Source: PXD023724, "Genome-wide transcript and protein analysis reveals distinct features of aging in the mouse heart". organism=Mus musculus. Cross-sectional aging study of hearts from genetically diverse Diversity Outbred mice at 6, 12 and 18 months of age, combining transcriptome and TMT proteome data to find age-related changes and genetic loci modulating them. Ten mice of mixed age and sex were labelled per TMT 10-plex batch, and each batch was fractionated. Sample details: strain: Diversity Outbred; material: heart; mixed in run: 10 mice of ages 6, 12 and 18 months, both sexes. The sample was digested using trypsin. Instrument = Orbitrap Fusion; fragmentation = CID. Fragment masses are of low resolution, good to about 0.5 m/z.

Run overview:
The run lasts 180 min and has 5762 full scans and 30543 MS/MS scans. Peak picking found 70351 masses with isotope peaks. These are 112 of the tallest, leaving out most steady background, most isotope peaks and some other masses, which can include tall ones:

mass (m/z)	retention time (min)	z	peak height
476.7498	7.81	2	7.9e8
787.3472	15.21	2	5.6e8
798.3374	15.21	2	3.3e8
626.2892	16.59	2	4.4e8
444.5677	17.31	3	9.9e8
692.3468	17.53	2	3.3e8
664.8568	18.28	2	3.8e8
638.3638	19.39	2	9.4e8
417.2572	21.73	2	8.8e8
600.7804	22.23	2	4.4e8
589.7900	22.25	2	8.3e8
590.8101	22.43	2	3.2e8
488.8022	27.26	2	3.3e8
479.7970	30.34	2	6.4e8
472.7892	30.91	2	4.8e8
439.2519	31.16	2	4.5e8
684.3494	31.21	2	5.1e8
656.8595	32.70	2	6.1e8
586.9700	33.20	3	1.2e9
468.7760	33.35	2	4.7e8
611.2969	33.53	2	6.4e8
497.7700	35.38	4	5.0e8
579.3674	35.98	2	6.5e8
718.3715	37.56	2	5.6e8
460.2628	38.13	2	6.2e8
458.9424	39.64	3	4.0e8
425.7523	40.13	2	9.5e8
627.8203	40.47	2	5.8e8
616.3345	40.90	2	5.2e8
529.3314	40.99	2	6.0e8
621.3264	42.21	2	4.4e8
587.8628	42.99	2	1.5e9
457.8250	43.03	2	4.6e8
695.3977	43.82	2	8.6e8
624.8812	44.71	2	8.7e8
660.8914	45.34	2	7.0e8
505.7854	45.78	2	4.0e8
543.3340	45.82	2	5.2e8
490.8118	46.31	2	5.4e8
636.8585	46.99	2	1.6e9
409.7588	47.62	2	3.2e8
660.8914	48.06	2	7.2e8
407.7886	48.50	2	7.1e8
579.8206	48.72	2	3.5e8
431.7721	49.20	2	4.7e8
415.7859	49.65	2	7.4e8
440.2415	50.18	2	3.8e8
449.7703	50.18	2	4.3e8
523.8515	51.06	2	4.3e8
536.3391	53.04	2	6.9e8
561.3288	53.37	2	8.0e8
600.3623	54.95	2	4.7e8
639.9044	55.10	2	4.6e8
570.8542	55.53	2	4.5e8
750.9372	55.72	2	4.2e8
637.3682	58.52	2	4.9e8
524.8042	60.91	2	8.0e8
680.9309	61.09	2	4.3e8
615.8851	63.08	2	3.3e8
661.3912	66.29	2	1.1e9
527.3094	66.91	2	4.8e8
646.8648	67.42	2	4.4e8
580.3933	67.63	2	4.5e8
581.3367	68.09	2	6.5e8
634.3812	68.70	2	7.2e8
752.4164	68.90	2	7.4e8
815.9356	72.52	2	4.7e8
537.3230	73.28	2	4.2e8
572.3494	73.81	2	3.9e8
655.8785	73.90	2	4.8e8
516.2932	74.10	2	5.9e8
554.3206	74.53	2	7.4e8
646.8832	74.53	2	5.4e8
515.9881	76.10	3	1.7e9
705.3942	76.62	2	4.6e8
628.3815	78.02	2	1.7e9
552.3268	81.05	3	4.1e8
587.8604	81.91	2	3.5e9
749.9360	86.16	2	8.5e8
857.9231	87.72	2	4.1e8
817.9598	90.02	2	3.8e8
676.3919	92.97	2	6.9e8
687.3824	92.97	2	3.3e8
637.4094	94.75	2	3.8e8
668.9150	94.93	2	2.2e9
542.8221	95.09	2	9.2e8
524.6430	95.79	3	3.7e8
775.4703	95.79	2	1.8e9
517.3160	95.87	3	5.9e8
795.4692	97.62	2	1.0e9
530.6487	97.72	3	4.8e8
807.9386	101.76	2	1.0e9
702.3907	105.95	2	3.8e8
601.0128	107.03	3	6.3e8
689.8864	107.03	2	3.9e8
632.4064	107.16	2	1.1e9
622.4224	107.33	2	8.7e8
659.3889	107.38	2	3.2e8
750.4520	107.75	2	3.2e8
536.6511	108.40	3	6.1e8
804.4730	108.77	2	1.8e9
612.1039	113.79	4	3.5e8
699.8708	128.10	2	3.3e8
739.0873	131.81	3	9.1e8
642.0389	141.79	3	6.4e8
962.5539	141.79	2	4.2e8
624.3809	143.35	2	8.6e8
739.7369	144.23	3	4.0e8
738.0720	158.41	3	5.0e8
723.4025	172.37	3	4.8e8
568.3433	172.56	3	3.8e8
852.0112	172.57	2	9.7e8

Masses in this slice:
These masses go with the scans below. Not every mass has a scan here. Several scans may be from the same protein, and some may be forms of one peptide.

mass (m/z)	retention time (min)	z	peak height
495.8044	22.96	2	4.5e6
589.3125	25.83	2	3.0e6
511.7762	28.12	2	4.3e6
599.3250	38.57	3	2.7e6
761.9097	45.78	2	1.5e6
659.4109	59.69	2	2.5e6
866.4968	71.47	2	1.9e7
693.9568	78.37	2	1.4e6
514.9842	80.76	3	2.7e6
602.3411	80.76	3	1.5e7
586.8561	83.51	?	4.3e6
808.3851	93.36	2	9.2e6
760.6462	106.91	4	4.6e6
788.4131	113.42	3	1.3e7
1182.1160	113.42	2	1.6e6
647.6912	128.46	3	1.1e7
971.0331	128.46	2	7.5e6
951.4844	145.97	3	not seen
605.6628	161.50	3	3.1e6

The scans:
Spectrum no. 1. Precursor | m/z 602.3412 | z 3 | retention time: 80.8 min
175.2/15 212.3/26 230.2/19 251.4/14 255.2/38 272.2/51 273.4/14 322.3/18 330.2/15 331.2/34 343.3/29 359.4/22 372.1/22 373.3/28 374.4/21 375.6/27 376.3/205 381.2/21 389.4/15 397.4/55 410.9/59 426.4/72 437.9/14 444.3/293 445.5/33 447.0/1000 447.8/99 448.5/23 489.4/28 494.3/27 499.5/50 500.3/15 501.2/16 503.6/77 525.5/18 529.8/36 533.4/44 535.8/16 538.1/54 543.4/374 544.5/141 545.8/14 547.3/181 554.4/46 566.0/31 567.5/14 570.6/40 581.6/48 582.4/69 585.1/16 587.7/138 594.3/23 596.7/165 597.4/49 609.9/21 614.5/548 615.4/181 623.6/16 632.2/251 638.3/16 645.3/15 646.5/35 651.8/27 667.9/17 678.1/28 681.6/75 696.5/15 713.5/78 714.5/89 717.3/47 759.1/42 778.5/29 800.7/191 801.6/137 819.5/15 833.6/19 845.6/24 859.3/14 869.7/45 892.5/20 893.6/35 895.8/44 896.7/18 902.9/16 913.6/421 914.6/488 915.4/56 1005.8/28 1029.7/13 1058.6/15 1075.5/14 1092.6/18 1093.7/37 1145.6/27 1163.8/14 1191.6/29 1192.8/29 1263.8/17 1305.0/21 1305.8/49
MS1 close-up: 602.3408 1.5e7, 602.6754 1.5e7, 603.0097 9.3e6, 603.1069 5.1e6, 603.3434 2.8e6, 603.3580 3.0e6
Proposed peptide: (+229.16)-RDYIDISVAVATPR [99%]
Protein: Dihydrolipoyllysine-residue succinyltransferase component of 2-oxoglutarate dehydrogenase complex, mitochondrial (Dlst, Q9D2G2)
Identified fragments: {"y2": 272.2, "y3": 373.3, "y4": 444.3, "y5": 543.4, "y6": 614.5, "y7": 713.5, "y8": 800.7, "y9": 913.6, "b5²⁺": 447.0, "b7": 1092.6, "b7²⁺": 547.3, "b9²⁺": 632.2, "b10²⁺": 681.6, "y2-NH3": 255.2, "b3-H2O": 646.5, "b8-H2O²⁺ or b8-NH3²⁺": 587.7, "y4+i": 445.5, "y5+i": 544.5, "y6+i": 615.4}

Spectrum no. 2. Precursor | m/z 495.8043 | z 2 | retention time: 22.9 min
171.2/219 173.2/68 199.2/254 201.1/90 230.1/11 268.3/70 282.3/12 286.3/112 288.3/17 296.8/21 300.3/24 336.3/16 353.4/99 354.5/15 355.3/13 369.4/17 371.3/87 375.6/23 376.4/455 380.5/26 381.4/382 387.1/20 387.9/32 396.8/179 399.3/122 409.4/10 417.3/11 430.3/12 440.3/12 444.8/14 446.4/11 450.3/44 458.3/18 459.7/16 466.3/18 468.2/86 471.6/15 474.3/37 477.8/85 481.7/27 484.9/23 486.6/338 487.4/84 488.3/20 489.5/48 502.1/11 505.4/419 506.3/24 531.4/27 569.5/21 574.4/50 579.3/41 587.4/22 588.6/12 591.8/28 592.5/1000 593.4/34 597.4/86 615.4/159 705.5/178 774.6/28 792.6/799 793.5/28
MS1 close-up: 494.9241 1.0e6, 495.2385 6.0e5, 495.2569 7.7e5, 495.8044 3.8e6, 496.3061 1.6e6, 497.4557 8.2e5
Proposed peptide: VVSLSEK(+229.16) [99%]
Protein: Calsequestrin-2 (Casq2, O09161)
Identified fragments: {"y1": 376.4, "y2": 505.4, "y3": 592.5, "y4": 705.5, "y4²⁺": 353.4, "y5": 792.6, "y5²⁺": 396.8, "b2": 199.2, "b3": 286.3, "b4": 399.3, "b6": 615.4, "y3-H2O": 574.4, "y5-H2O": 774.6, "b3-H2O": 268.3, "b4-H2O": 381.4, "b6-H2O": 597.4, "a2": 171.2, "a6": 587.4, "y2+i": 506.3, "y3+i": 593.4, "y5+i": 793.5}

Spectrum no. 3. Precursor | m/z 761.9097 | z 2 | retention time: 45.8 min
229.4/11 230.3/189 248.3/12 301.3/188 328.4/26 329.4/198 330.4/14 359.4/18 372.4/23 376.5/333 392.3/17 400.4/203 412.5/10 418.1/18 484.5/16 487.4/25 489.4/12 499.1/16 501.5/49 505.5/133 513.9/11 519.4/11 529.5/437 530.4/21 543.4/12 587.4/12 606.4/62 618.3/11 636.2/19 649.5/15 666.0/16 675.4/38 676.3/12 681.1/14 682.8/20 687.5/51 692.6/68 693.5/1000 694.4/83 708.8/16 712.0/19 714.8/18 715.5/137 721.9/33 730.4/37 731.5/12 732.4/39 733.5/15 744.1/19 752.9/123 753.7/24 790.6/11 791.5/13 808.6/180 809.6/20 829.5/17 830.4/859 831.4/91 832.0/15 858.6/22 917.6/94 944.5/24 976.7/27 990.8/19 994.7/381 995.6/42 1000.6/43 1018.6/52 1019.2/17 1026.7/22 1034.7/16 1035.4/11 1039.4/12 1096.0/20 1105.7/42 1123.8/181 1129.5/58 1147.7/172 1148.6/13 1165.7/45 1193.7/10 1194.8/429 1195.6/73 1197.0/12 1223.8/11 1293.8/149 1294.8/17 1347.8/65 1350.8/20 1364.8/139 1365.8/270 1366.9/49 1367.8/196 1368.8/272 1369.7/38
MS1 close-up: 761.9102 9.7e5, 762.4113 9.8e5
Proposed peptide: (+229.16)-VAEWDSTEK(+229.16) [99%]
Protein: Rho guanine nucleotide exchange factor 10-like protein (Arhgef10l, A2AWP8)
Identified fragments: {"y1": 376.5, "y2": 505.5, "y3": 606.4, "y4": 693.5, "y5": 808.6, "y6": 994.7, "y7": 1123.8, "y8": 1194.8, "b1": 329.4, "b2": 400.4, "b3": 529.5, "b4": 715.5, "b5": 830.4, "b6": 917.6, "b7": 1018.6, "b8": 1147.7, "y2-H2O": 487.4, "y6-H2O": 976.7, "y7-H2O": 1105.7, "b7-H2O": 1000.6, "a1": 301.3, "a2": 372.4, "a3": 501.5, "a4": 687.5, "parent-H2O²⁺": 752.9, "b3+i": 530.4, "y4+i": 694.4, "y5+i": 809.6, "b5+i": 831.4, "y6+i": 995.6, "b8+i": 1148.6, "y8+i": 1195.6}

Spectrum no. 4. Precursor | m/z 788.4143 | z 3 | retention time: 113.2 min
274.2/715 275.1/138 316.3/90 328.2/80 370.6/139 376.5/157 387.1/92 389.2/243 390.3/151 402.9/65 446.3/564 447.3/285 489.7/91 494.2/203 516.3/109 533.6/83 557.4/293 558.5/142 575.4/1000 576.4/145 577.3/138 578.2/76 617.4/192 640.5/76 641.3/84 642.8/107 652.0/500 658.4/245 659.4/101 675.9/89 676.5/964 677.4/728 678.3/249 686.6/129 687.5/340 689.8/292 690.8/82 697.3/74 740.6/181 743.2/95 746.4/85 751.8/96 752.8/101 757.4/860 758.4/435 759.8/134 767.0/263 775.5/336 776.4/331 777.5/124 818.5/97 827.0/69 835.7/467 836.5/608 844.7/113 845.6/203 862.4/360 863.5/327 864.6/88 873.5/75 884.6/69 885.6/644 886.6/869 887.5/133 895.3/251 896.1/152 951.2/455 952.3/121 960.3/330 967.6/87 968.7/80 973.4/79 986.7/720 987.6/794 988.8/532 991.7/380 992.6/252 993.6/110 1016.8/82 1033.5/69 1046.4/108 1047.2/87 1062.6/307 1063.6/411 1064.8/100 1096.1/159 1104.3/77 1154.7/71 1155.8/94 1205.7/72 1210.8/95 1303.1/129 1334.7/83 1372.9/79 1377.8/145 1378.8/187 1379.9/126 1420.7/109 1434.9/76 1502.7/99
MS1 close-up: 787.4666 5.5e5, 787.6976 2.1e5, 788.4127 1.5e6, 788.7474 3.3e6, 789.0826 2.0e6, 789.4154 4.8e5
Proposed peptide: (+229.16)-DVITVQTPAFAESVTEGDVR [99%]
Protein: Dihydrolipoyllysine-residue succinyltransferase component of 2-oxoglutarate dehydrogenase complex, mitochondrial (Dlst, Q9D2G2)
Identified fragments: {"y2": 274.2, "y3": 389.2, "y4": 446.3, "y5": 575.4, "y6": 676.5, "y7": 775.5, "y8": 862.4, "y9": 991.7, "y10": 1062.6, "y13": 1377.8, "b3": 557.4, "b4": 658.4, "b6": 885.6, "b7": 986.7, "b9": 1154.7, "b11": 1372.9, "b12²⁺": 751.8, "y9-H2O": 973.4, "b4-H2O": 640.5, "b14-H2O²⁺": 835.7, "b5 or y7-H2O": 757.4, "b14²⁺ or y16-H2O²⁺": 844.7, "b3+i": 558.5, "y5+i": 576.4, "b4+i": 659.4, "y9+i": 992.6}

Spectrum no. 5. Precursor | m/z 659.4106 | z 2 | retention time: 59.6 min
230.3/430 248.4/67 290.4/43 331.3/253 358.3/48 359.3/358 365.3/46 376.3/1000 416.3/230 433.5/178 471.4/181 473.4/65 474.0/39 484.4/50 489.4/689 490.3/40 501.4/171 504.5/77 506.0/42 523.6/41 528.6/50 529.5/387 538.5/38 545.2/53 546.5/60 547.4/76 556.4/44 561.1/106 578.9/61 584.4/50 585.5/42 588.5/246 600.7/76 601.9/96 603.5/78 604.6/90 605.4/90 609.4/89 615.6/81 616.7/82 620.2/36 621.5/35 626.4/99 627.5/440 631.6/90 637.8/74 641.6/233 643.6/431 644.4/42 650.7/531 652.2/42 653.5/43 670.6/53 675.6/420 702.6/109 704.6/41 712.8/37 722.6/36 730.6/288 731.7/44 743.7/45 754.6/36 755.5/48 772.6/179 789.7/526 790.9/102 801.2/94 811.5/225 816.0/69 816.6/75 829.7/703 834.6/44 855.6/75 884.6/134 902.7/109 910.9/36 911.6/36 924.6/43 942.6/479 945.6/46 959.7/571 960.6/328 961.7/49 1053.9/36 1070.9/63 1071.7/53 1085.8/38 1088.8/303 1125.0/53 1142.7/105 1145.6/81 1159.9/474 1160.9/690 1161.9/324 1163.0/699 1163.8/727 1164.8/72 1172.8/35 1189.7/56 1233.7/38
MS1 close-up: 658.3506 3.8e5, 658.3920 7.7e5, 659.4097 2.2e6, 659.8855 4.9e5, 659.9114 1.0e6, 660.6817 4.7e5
Proposed peptide: (+229.16)-EGLNSVIK(+229.16) [99%]
Protein: Tropomodulin-1 (Tmod1, P49813)
Identified fragments: {"y1": 376.3, "y2": 489.4, "y3": 588.5, "y4": 675.6, "y5": 789.7, "y6": 902.7, "y7": 959.7, "b1": 359.3, "b2": 416.3, "b3": 529.5, "b4": 643.6, "b5": 730.6, "b6": 829.7, "b7": 942.6, "y1-H2O": 358.3, "y5-NH3": 772.6, "y6-H2O": 884.6, "b4-NH3": 626.4, "b6-H2O": 811.5, "b7-H2O": 924.6, "a1": 331.3, "a3": 501.4, "a5": 702.6, "y2-H2O or y7-H2O²⁺": 471.4, "parent-H2O²⁺": 650.7, "y2+i": 490.3, "b4+i": 644.4, "b5+i": 731.7, "y5+i": 790.9, "y7+i": 960.6}

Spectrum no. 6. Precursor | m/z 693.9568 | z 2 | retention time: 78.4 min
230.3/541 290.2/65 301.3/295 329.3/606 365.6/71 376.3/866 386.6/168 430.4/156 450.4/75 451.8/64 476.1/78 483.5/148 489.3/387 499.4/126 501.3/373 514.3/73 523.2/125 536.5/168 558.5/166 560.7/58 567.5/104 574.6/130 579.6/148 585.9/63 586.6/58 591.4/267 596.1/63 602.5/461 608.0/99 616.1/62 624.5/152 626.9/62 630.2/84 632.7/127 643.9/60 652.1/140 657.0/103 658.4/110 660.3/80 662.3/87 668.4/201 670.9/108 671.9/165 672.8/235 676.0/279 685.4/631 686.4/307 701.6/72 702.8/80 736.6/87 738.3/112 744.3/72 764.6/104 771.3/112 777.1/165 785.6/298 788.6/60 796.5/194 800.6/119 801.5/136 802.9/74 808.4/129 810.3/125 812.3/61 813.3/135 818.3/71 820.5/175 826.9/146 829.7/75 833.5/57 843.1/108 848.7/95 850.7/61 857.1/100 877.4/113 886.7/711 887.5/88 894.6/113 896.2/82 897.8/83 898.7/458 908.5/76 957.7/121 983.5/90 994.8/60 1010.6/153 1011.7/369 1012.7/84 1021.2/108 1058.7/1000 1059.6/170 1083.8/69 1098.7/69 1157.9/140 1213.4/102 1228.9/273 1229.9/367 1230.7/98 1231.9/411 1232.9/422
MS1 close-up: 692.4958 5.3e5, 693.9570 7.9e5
Proposed peptide: (+229.16)-VTAGQVLLK(+229.16) [99%]
Protein: ABC-type organic anion transporter ABCA8B (Abca8b, Q8K440)
Identified fragments: {"y1": 376.3, "y2": 489.3, "y3": 602.5, "y4": 701.6, "y5": 829.7, "y6": 886.7, "y7": 957.7, "y8": 1058.7, "b1": 329.3, "b2": 430.4, "b3": 501.3, "b4": 558.5, "b6": 785.6, "b7": 898.7, "b8": 1011.7, "b5-H2O": 668.4, "b8-NH3": 994.8, "a1": 301.3, "parent-H2O²⁺": 685.4, "y6+i": 887.5, "b8+i": 1012.7, "y8+i": 1059.6}

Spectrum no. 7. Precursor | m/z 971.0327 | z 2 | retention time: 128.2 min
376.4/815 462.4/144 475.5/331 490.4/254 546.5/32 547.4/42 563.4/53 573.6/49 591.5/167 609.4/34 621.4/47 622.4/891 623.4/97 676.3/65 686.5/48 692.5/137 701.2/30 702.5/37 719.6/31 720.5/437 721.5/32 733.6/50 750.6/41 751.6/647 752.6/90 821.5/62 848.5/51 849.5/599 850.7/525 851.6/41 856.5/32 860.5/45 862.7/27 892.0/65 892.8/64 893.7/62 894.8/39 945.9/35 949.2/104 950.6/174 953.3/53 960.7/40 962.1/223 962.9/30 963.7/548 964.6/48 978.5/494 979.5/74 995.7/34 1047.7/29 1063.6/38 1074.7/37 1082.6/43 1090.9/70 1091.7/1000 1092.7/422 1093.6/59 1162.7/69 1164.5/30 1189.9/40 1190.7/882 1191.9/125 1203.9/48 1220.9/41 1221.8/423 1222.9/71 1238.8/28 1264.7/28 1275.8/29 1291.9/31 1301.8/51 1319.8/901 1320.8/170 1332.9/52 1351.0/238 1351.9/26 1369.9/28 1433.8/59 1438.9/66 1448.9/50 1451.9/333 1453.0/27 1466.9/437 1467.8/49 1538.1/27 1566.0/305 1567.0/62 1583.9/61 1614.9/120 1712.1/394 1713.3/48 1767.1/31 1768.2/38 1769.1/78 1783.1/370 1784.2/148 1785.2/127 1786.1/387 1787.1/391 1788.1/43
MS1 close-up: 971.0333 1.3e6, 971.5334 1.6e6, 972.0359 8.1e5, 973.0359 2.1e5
Proposed peptide: (+229.16)-PYTEEELVEFVK(+229.16) [99%]
Protein: Calsequestrin-2 (Casq2, O09161)
Identified fragments: {"y1": 376.4, "y2": 475.5, "y3": 622.4, "y4": 751.6, "y5": 850.7, "y6": 963.7, "y7": 1092.7, "y8": 1221.8, "y9": 1351.0, "y10": 1451.9, "y11": 1614.9, "b2": 490.4, "b3": 591.5, "b4": 720.5, "b5": 849.5, "b6": 978.5, "b7": 1091.7, "b8": 1190.7, "b9": 1319.8, "b10": 1466.9, "b11": 1566.0, "y4-H2O": 733.6, "y9-H2O": 1332.9, "y10-H2O": 1433.8, "b3-H2O": 573.6, "b4-H2O": 702.5, "b6-H2O": 960.7, "b9-H2O": 1301.8, "b10-H2O": 1448.9, "a2": 462.4, "a3": 563.4, "a4": 692.5, "a5": 821.5, "a6": 950.6, "a7": 1063.6, "a8": 1162.7, "a10": 1438.9, "parent-H2O²⁺": 962.1, "y3+i": 623.4, "b4+i": 721.5, "y4+i": 752.6, "y5+i": 851.6, "y6+i": 964.6, "b6+i": 979.5, "y7+i": 1093.6, "b8+i": 1191.9, "y8+i": 1222.9, "b9+i": 1320.8, "y9+i": 1351.9, "y10+i": 1453.0, "b10+i": 1467.8, "b11+i": 1567.0}

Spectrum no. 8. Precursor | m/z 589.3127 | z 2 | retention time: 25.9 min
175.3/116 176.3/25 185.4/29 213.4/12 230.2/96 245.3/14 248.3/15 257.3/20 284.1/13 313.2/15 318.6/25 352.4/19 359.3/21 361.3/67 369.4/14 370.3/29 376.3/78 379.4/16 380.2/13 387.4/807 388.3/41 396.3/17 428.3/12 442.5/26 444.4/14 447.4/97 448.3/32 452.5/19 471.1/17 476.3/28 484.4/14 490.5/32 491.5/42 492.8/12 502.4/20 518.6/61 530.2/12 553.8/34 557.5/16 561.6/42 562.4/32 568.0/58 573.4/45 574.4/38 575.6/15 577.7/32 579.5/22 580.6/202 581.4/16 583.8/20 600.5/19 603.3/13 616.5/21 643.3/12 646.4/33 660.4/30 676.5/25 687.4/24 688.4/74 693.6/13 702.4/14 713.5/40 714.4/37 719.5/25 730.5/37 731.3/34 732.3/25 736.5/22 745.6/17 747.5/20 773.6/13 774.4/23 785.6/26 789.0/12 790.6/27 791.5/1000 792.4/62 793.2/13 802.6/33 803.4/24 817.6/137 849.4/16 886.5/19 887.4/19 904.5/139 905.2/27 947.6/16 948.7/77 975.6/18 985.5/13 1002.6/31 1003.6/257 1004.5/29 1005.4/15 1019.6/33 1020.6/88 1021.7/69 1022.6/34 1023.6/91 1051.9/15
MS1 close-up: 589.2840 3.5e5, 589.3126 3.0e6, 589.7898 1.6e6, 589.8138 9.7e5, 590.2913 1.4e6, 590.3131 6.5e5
Proposed peptide: (+229.16)-MSNNDLVR [99%]
Protein: Tropomodulin-1 (Tmod1, P49813)
Identified fragments: {"y1": 175.3, "y3": 387.4, "y4": 502.4, "y5": 616.5, "y6": 730.5, "y7": 817.6, "b1": 361.3, "b4": 676.5, "b5": 791.5, "b6": 904.5, "b7": 1003.6, "y2-NH3": 257.3, "y3-NH3": 370.3, "y6-NH3": 713.5, "b5-NH3": 774.4, "parent-H2O²⁺": 580.6, "y3+i": 388.3, "b5+i": 792.4, "b7+i": 1004.5}

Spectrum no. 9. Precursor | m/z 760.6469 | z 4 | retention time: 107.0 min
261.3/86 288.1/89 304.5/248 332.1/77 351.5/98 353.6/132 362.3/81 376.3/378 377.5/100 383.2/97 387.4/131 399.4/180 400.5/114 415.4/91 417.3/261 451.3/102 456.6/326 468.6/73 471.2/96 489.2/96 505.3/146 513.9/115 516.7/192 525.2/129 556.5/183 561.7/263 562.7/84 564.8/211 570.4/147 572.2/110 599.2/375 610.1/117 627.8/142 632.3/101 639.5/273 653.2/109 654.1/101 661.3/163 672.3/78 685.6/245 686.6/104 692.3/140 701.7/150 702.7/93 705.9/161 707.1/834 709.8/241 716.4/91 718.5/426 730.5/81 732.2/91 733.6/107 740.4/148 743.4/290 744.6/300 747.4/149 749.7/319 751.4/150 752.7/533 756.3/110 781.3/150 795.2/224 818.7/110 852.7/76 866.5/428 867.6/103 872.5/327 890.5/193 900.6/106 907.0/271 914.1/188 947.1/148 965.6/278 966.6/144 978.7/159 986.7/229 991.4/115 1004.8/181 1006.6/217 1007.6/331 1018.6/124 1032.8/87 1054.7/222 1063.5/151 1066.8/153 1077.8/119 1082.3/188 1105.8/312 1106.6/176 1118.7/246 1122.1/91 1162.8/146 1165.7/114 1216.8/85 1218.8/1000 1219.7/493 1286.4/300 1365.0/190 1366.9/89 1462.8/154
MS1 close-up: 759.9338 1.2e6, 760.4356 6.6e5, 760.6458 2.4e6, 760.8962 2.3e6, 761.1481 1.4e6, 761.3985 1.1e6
Proposed peptide: (+229.16)-TERPRPNTFVIRC(+57.02)LQWTTVIER, carrying a calcium ion in place of two protons (+37.947 Da) at an undetermined site [90%]
Protein: RAC-beta serine/threonine-protein kinase (Akt2, Q60823)
Identified fragments: {"y3": 417.3, "y6": 718.5, "y8": 1032.8, "y16²⁺": 1018.6, "b4": 751.4, "b4²⁺": 376.3, "b7": 1118.7, "b9": 1366.9, "b6-H2O": 986.7, "b14²⁺ or b6": 1004.8}

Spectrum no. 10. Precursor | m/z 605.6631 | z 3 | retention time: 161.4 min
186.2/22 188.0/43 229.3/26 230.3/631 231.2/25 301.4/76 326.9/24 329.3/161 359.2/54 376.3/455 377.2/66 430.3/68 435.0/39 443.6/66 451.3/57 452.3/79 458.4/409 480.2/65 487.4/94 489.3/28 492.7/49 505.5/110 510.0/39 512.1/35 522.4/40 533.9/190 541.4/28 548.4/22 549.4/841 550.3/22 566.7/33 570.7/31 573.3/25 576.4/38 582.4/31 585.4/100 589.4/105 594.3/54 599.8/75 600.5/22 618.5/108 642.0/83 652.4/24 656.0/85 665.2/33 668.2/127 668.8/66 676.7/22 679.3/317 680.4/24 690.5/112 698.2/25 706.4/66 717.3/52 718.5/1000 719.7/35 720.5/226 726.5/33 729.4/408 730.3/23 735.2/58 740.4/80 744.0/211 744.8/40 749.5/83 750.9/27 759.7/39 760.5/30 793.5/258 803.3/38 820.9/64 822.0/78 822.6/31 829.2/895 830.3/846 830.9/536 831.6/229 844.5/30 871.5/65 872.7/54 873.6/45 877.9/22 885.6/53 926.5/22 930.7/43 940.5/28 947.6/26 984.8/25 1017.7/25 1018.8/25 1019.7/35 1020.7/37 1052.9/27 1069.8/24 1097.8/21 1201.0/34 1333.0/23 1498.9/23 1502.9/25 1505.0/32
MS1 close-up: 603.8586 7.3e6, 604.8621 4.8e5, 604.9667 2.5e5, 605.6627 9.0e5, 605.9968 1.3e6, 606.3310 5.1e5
Proposed peptide: unassigned

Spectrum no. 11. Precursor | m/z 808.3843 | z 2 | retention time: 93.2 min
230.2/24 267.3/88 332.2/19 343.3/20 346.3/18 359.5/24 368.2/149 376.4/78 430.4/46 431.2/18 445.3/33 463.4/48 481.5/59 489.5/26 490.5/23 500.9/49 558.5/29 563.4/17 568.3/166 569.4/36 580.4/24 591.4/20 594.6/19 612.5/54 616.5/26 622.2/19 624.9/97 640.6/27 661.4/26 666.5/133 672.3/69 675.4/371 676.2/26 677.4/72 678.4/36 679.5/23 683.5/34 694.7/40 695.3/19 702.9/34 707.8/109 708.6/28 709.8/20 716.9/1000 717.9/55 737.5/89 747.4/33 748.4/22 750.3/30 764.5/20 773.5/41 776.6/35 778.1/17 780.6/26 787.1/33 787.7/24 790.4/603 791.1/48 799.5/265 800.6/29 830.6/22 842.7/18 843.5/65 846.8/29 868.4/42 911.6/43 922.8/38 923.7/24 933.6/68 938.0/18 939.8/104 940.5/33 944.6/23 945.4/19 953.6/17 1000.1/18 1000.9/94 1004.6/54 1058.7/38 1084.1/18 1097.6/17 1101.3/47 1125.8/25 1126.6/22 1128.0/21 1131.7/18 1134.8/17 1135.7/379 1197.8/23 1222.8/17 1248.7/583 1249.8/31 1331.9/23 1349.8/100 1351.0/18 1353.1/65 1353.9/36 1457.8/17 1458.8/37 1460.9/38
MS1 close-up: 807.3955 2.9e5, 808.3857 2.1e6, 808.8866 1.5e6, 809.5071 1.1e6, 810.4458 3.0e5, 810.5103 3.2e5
Proposed peptide: (+229.16)-EAQNTC(+57.02)AMLTTF [99%]
Protein: Dihydrolipoyllysine-residue succinyltransferase component of 2-oxoglutarate dehydrogenase complex, mitochondrial (Dlst, Q9D2G2)
Identified fragments: {"y2": 267.3, "y3": 368.2, "y4": 481.5, "y5": 612.5, "y6": 683.5, "y7": 843.5, "y8": 944.6, "y9": 1058.7, "b1": 359.5, "b2": 430.4, "b3": 558.5, "b5": 773.5, "b6": 933.6, "b7": 1004.6, "b8": 1135.7, "b9": 1248.7, "b10": 1349.8, "y4-H2O": 463.4, "b10-H2O": 1331.9, "parent-H2O²⁺": 799.5, "b9+i": 1249.8, "b10+i": 1351.0}

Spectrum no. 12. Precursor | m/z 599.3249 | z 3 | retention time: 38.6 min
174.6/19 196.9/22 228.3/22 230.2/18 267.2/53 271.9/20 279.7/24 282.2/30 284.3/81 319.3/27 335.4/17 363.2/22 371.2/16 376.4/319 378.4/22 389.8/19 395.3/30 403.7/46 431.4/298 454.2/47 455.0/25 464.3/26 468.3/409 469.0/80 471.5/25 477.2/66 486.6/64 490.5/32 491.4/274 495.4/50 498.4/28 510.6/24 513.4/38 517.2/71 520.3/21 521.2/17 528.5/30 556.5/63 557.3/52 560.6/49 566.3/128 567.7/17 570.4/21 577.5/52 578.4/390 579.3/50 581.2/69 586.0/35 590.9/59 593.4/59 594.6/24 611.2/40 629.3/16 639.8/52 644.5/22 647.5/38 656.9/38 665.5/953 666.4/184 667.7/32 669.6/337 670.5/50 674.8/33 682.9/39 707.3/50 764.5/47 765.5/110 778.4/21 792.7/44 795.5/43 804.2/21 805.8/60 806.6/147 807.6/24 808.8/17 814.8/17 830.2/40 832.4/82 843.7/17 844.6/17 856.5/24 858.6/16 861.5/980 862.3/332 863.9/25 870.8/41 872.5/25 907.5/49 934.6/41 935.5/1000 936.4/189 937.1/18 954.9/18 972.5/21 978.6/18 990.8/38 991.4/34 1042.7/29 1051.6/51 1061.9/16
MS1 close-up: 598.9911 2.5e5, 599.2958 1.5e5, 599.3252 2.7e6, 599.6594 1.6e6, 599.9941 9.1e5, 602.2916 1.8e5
Proposed peptide: (+229.16)-LYYHEPVSSDK(+229.16) [99%]
Protein: Calsequestrin-2 (Casq2, O09161)
Identified fragments: {"y1": 376.4, "y2": 491.4, "y3": 578.4, "y4": 665.5, "y5": 764.5, "y6": 861.5, "y6²⁺": 431.4, "b3": 669.6, "b4": 806.6, "b5": 935.5, "b5²⁺": 468.3, "b7²⁺": 566.3, "y4-H2O": 647.5, "y3+i": 579.3, "y4+i": 666.4, "b3+i": 670.5, "b4+i": 807.6, "b5+i": 936.4}

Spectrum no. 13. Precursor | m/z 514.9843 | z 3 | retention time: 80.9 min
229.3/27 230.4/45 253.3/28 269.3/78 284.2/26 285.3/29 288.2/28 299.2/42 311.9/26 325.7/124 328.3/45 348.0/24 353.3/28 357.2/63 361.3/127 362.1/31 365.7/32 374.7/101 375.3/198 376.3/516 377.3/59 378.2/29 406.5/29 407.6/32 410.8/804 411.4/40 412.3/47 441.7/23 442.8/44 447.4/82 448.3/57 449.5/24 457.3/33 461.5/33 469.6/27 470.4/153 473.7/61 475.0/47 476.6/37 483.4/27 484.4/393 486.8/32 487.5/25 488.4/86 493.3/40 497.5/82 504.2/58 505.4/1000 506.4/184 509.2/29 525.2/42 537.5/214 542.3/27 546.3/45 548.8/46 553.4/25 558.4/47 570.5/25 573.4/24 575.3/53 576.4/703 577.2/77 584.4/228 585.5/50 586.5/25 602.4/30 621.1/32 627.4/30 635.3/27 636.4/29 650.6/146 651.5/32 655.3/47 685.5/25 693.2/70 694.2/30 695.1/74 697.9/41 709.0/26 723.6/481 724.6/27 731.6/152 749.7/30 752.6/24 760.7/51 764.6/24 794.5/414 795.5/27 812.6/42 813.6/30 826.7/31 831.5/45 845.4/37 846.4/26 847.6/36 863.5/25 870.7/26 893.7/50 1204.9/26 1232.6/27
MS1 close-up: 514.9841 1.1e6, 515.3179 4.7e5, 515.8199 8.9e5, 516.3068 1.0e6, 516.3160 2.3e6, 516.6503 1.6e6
Proposed peptide: (+229.16)-GIHIVAFAEK(+229.16) [99%]
Protein: Calsequestrin-2 (Casq2, O09161)
Identified fragments: {"y1": 376.3, "y2": 505.4, "y3": 576.4, "y4": 723.6, "y5": 794.5, "y6": 893.7, "y6²⁺": 447.4, "b3": 537.5, "b4": 650.6, "b4²⁺": 325.7, "b5": 749.7, "b5²⁺": 375.3, "b6²⁺": 410.8, "b7²⁺": 484.4, "b9²⁺": 584.4, "y2-NH3": 488.4, "b5-H2O": 731.6, "y1+i": 377.3, "y2+i": 506.4, "b4+i": 651.5, "y4+i": 724.6, "y5+i": 795.5}

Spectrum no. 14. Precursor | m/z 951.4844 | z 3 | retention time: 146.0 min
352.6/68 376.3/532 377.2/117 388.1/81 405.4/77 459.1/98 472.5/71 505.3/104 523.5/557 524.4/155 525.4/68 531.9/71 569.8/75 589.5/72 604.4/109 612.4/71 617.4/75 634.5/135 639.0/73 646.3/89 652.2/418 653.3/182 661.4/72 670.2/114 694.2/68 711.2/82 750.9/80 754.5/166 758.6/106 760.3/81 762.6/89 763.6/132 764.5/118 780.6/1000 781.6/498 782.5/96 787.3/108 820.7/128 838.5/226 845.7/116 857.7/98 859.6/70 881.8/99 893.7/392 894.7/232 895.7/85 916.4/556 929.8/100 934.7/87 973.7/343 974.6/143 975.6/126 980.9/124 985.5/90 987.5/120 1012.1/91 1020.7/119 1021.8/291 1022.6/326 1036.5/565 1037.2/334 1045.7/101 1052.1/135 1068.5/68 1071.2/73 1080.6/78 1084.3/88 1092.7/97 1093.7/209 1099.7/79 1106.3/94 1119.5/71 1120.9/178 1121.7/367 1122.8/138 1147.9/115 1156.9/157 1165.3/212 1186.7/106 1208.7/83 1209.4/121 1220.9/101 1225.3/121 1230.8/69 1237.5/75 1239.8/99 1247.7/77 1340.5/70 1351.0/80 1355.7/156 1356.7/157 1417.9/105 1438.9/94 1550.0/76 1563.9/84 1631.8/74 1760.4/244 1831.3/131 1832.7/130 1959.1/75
Proposed peptide: (+229.16)-QSGFMIGYTPVTSMTQQIM(+15.99)EK(+229.16) picked at isotope +1 [80%] / (+229.16)-Q(+0.98)SGFMIGYTPVTSMTQQIM(+15.99)EK(+229.16) [15%]
Deamidation and a 13C precursor both add about 1 Da.
Protein: ABC-type organic anion transporter ABCA8B (Abca8b, Q8K440)
Identified fragments, assuming the first: {"y1": 376.3, "y2": 505.3, "y3": 652.2, "y6": 1021.8, "y16²⁺": 1036.5, "y20²⁺": 1247.7, "b5": 780.6, "b15²⁺": 916.4, "y3-H2O": 634.5, "b5-NH3": 763.6, "b19-H2O²⁺": 1165.3, "y5 or b6": 893.7, "y1+i": 377.2, "y3+i": 653.3, "b5+i": 781.6}

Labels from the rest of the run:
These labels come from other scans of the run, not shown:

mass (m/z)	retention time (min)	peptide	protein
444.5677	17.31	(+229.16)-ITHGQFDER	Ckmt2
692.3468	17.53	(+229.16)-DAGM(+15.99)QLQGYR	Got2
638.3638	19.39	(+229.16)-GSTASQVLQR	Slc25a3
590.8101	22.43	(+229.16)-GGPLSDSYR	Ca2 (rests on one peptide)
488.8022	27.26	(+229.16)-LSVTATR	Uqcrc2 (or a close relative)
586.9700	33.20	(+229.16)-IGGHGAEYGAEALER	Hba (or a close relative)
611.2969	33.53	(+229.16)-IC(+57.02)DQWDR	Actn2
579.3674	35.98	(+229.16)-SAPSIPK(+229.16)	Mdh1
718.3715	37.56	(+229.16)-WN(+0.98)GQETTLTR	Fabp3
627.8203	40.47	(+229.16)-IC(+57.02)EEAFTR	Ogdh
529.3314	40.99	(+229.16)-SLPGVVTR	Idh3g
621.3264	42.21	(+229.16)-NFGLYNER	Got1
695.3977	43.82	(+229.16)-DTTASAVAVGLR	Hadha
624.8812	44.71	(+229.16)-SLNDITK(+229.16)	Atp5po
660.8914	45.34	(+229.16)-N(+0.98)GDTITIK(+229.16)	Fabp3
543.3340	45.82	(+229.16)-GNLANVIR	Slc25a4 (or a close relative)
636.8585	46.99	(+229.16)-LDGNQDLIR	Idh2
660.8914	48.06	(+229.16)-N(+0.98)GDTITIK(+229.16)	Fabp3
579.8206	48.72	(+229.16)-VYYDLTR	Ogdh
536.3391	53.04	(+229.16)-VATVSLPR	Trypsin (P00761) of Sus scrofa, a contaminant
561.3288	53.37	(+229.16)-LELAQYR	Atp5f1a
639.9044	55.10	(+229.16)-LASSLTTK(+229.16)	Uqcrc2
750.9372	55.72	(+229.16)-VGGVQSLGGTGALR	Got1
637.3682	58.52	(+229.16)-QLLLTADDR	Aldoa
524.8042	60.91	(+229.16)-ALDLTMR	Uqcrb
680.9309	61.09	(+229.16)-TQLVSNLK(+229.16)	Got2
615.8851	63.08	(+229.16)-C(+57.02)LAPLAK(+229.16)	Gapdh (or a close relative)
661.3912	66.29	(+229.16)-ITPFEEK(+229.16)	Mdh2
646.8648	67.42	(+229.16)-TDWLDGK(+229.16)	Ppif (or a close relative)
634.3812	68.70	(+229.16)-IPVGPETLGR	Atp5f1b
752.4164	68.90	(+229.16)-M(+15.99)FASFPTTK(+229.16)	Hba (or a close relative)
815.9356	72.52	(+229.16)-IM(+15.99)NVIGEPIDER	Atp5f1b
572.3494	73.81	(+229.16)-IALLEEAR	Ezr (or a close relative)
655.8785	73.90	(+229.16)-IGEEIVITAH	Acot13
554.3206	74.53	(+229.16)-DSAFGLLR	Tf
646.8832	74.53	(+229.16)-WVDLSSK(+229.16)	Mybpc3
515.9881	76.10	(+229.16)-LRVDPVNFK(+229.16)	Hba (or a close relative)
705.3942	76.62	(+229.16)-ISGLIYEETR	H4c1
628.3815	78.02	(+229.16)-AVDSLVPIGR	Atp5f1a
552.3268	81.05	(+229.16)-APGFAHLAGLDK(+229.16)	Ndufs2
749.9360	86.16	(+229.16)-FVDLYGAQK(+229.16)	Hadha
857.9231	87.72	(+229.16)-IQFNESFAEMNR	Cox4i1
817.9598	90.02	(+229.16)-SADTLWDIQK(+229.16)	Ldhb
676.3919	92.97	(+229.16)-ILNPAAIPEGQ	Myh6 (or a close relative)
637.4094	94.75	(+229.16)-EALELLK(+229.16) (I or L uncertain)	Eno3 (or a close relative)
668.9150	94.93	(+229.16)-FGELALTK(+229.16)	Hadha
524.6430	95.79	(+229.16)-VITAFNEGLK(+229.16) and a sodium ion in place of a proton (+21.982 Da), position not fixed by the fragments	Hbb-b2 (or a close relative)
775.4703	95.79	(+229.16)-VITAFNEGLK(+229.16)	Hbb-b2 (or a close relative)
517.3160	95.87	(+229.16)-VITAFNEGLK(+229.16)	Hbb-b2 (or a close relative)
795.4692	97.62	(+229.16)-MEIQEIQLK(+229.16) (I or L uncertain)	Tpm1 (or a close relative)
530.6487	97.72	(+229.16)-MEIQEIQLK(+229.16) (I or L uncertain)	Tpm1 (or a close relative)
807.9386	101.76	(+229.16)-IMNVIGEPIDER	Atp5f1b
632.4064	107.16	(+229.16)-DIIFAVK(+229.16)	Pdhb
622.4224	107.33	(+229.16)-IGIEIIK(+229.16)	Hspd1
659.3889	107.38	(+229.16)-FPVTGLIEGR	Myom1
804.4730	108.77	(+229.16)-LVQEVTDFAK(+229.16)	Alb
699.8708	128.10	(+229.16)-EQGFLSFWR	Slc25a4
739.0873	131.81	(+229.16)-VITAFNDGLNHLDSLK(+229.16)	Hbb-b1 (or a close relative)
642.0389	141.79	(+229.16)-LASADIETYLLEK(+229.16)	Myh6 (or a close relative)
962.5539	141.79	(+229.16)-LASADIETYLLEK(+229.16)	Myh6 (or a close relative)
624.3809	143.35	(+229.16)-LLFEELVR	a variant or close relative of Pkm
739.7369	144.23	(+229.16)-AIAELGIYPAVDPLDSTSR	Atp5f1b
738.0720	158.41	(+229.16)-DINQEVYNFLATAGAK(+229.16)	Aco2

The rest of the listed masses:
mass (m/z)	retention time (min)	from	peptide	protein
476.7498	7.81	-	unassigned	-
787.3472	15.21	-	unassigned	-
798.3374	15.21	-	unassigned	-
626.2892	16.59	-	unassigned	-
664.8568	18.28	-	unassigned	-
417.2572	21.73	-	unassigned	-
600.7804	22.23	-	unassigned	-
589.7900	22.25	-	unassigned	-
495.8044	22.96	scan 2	VVSLSEK(+229.16)	Casq2
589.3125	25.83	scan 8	(+229.16)-MSNNDLVR	Tmod1
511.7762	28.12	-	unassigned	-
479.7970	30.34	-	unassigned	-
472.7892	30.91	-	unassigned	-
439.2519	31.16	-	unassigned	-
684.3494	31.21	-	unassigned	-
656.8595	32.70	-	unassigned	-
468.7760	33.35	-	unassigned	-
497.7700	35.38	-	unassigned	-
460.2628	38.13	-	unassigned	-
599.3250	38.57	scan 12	(+229.16)-LYYHEPVSSDK(+229.16)	Casq2
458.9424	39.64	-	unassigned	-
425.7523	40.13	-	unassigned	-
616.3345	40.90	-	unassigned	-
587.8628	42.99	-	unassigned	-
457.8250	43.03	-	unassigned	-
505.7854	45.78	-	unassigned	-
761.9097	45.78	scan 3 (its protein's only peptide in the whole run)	(+229.16)-VAEWDSTEK(+229.16)	Arhgef10l (rests on one peptide)
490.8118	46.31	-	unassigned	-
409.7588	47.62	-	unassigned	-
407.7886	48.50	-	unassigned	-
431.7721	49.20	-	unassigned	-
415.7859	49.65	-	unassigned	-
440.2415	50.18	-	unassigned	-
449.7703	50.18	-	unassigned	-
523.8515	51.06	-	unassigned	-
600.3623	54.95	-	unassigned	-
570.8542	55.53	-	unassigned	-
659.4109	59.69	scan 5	(+229.16)-EGLNSVIK(+229.16)	Tmod1
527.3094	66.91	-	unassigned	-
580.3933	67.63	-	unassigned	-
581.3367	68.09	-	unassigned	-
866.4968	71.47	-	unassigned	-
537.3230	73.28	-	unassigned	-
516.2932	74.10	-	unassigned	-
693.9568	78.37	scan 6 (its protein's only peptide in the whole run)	(+229.16)-VTAGQVLLK(+229.16)	Abca8b (rests on one peptide)
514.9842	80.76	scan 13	(+229.16)-GIHIVAFAEK(+229.16)	Casq2
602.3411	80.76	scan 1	(+229.16)-RDYIDISVAVATPR	Dlst
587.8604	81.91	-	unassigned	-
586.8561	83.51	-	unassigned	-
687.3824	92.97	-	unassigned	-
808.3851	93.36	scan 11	(+229.16)-EAQNTC(+57.02)AMLTTF	Dlst
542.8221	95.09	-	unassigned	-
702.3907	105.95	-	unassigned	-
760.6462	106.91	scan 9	(+229.16)-TERPRPNTFVIRC(+57.02)LQWTTVIER plus a calcium ion in place of two protons (+37.947 Da), site not determined	Akt2
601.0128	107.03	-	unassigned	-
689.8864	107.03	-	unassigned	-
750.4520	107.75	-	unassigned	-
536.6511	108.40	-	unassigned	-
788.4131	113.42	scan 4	(+229.16)-DVITVQTPAFAESVTEGDVR	Dlst
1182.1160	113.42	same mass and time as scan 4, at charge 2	(+229.16)-DVITVQTPAFAESVTEGDVR	Dlst
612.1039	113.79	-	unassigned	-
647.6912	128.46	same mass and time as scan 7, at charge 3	(+229.16)-PYTEEELVEFVK(+229.16)	Casq2
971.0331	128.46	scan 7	(+229.16)-PYTEEELVEFVK(+229.16)	Casq2
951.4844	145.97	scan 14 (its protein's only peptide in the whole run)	(+229.16)-QSGFMIGYTPVTSMTQQIM(+15.99)EK(+229.16) picked at isotope +1 (uncertain)	Abca8b (rests on one peptide)
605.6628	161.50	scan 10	unassigned	-
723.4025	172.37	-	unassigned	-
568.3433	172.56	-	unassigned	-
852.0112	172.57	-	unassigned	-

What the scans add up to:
- Scans 1, 4 and 11: 3 peptides of Dihydrolipoyllysine-residue succinyltransferase component of 2-oxoglutarate dehydrogenase complex, mitochondrial (Dlst, Q9D2G2). These scans cover residues 70-89, 241-252 and 313-326 of its 454 residues.
- Scans 2, 7, 12 and 13: 4 peptides of Calsequestrin-2 (Casq2, O09161). These scans cover residues 34-40, 54-64, 231-242 and 267-276 of its 415 residues.
- Scans 5 and 8: 2 peptides of Tropomodulin-1 (Tmod1, P49813). These scans cover residues 159-166 and 333-340 of its 359 residues.
- Scans 6 and 14: 2 peptides of ABC-type organic anion transporter ABCA8B (Abca8b, Q8K440). These scans cover residues 72-92 and 1340-1348 of its 1620 residues.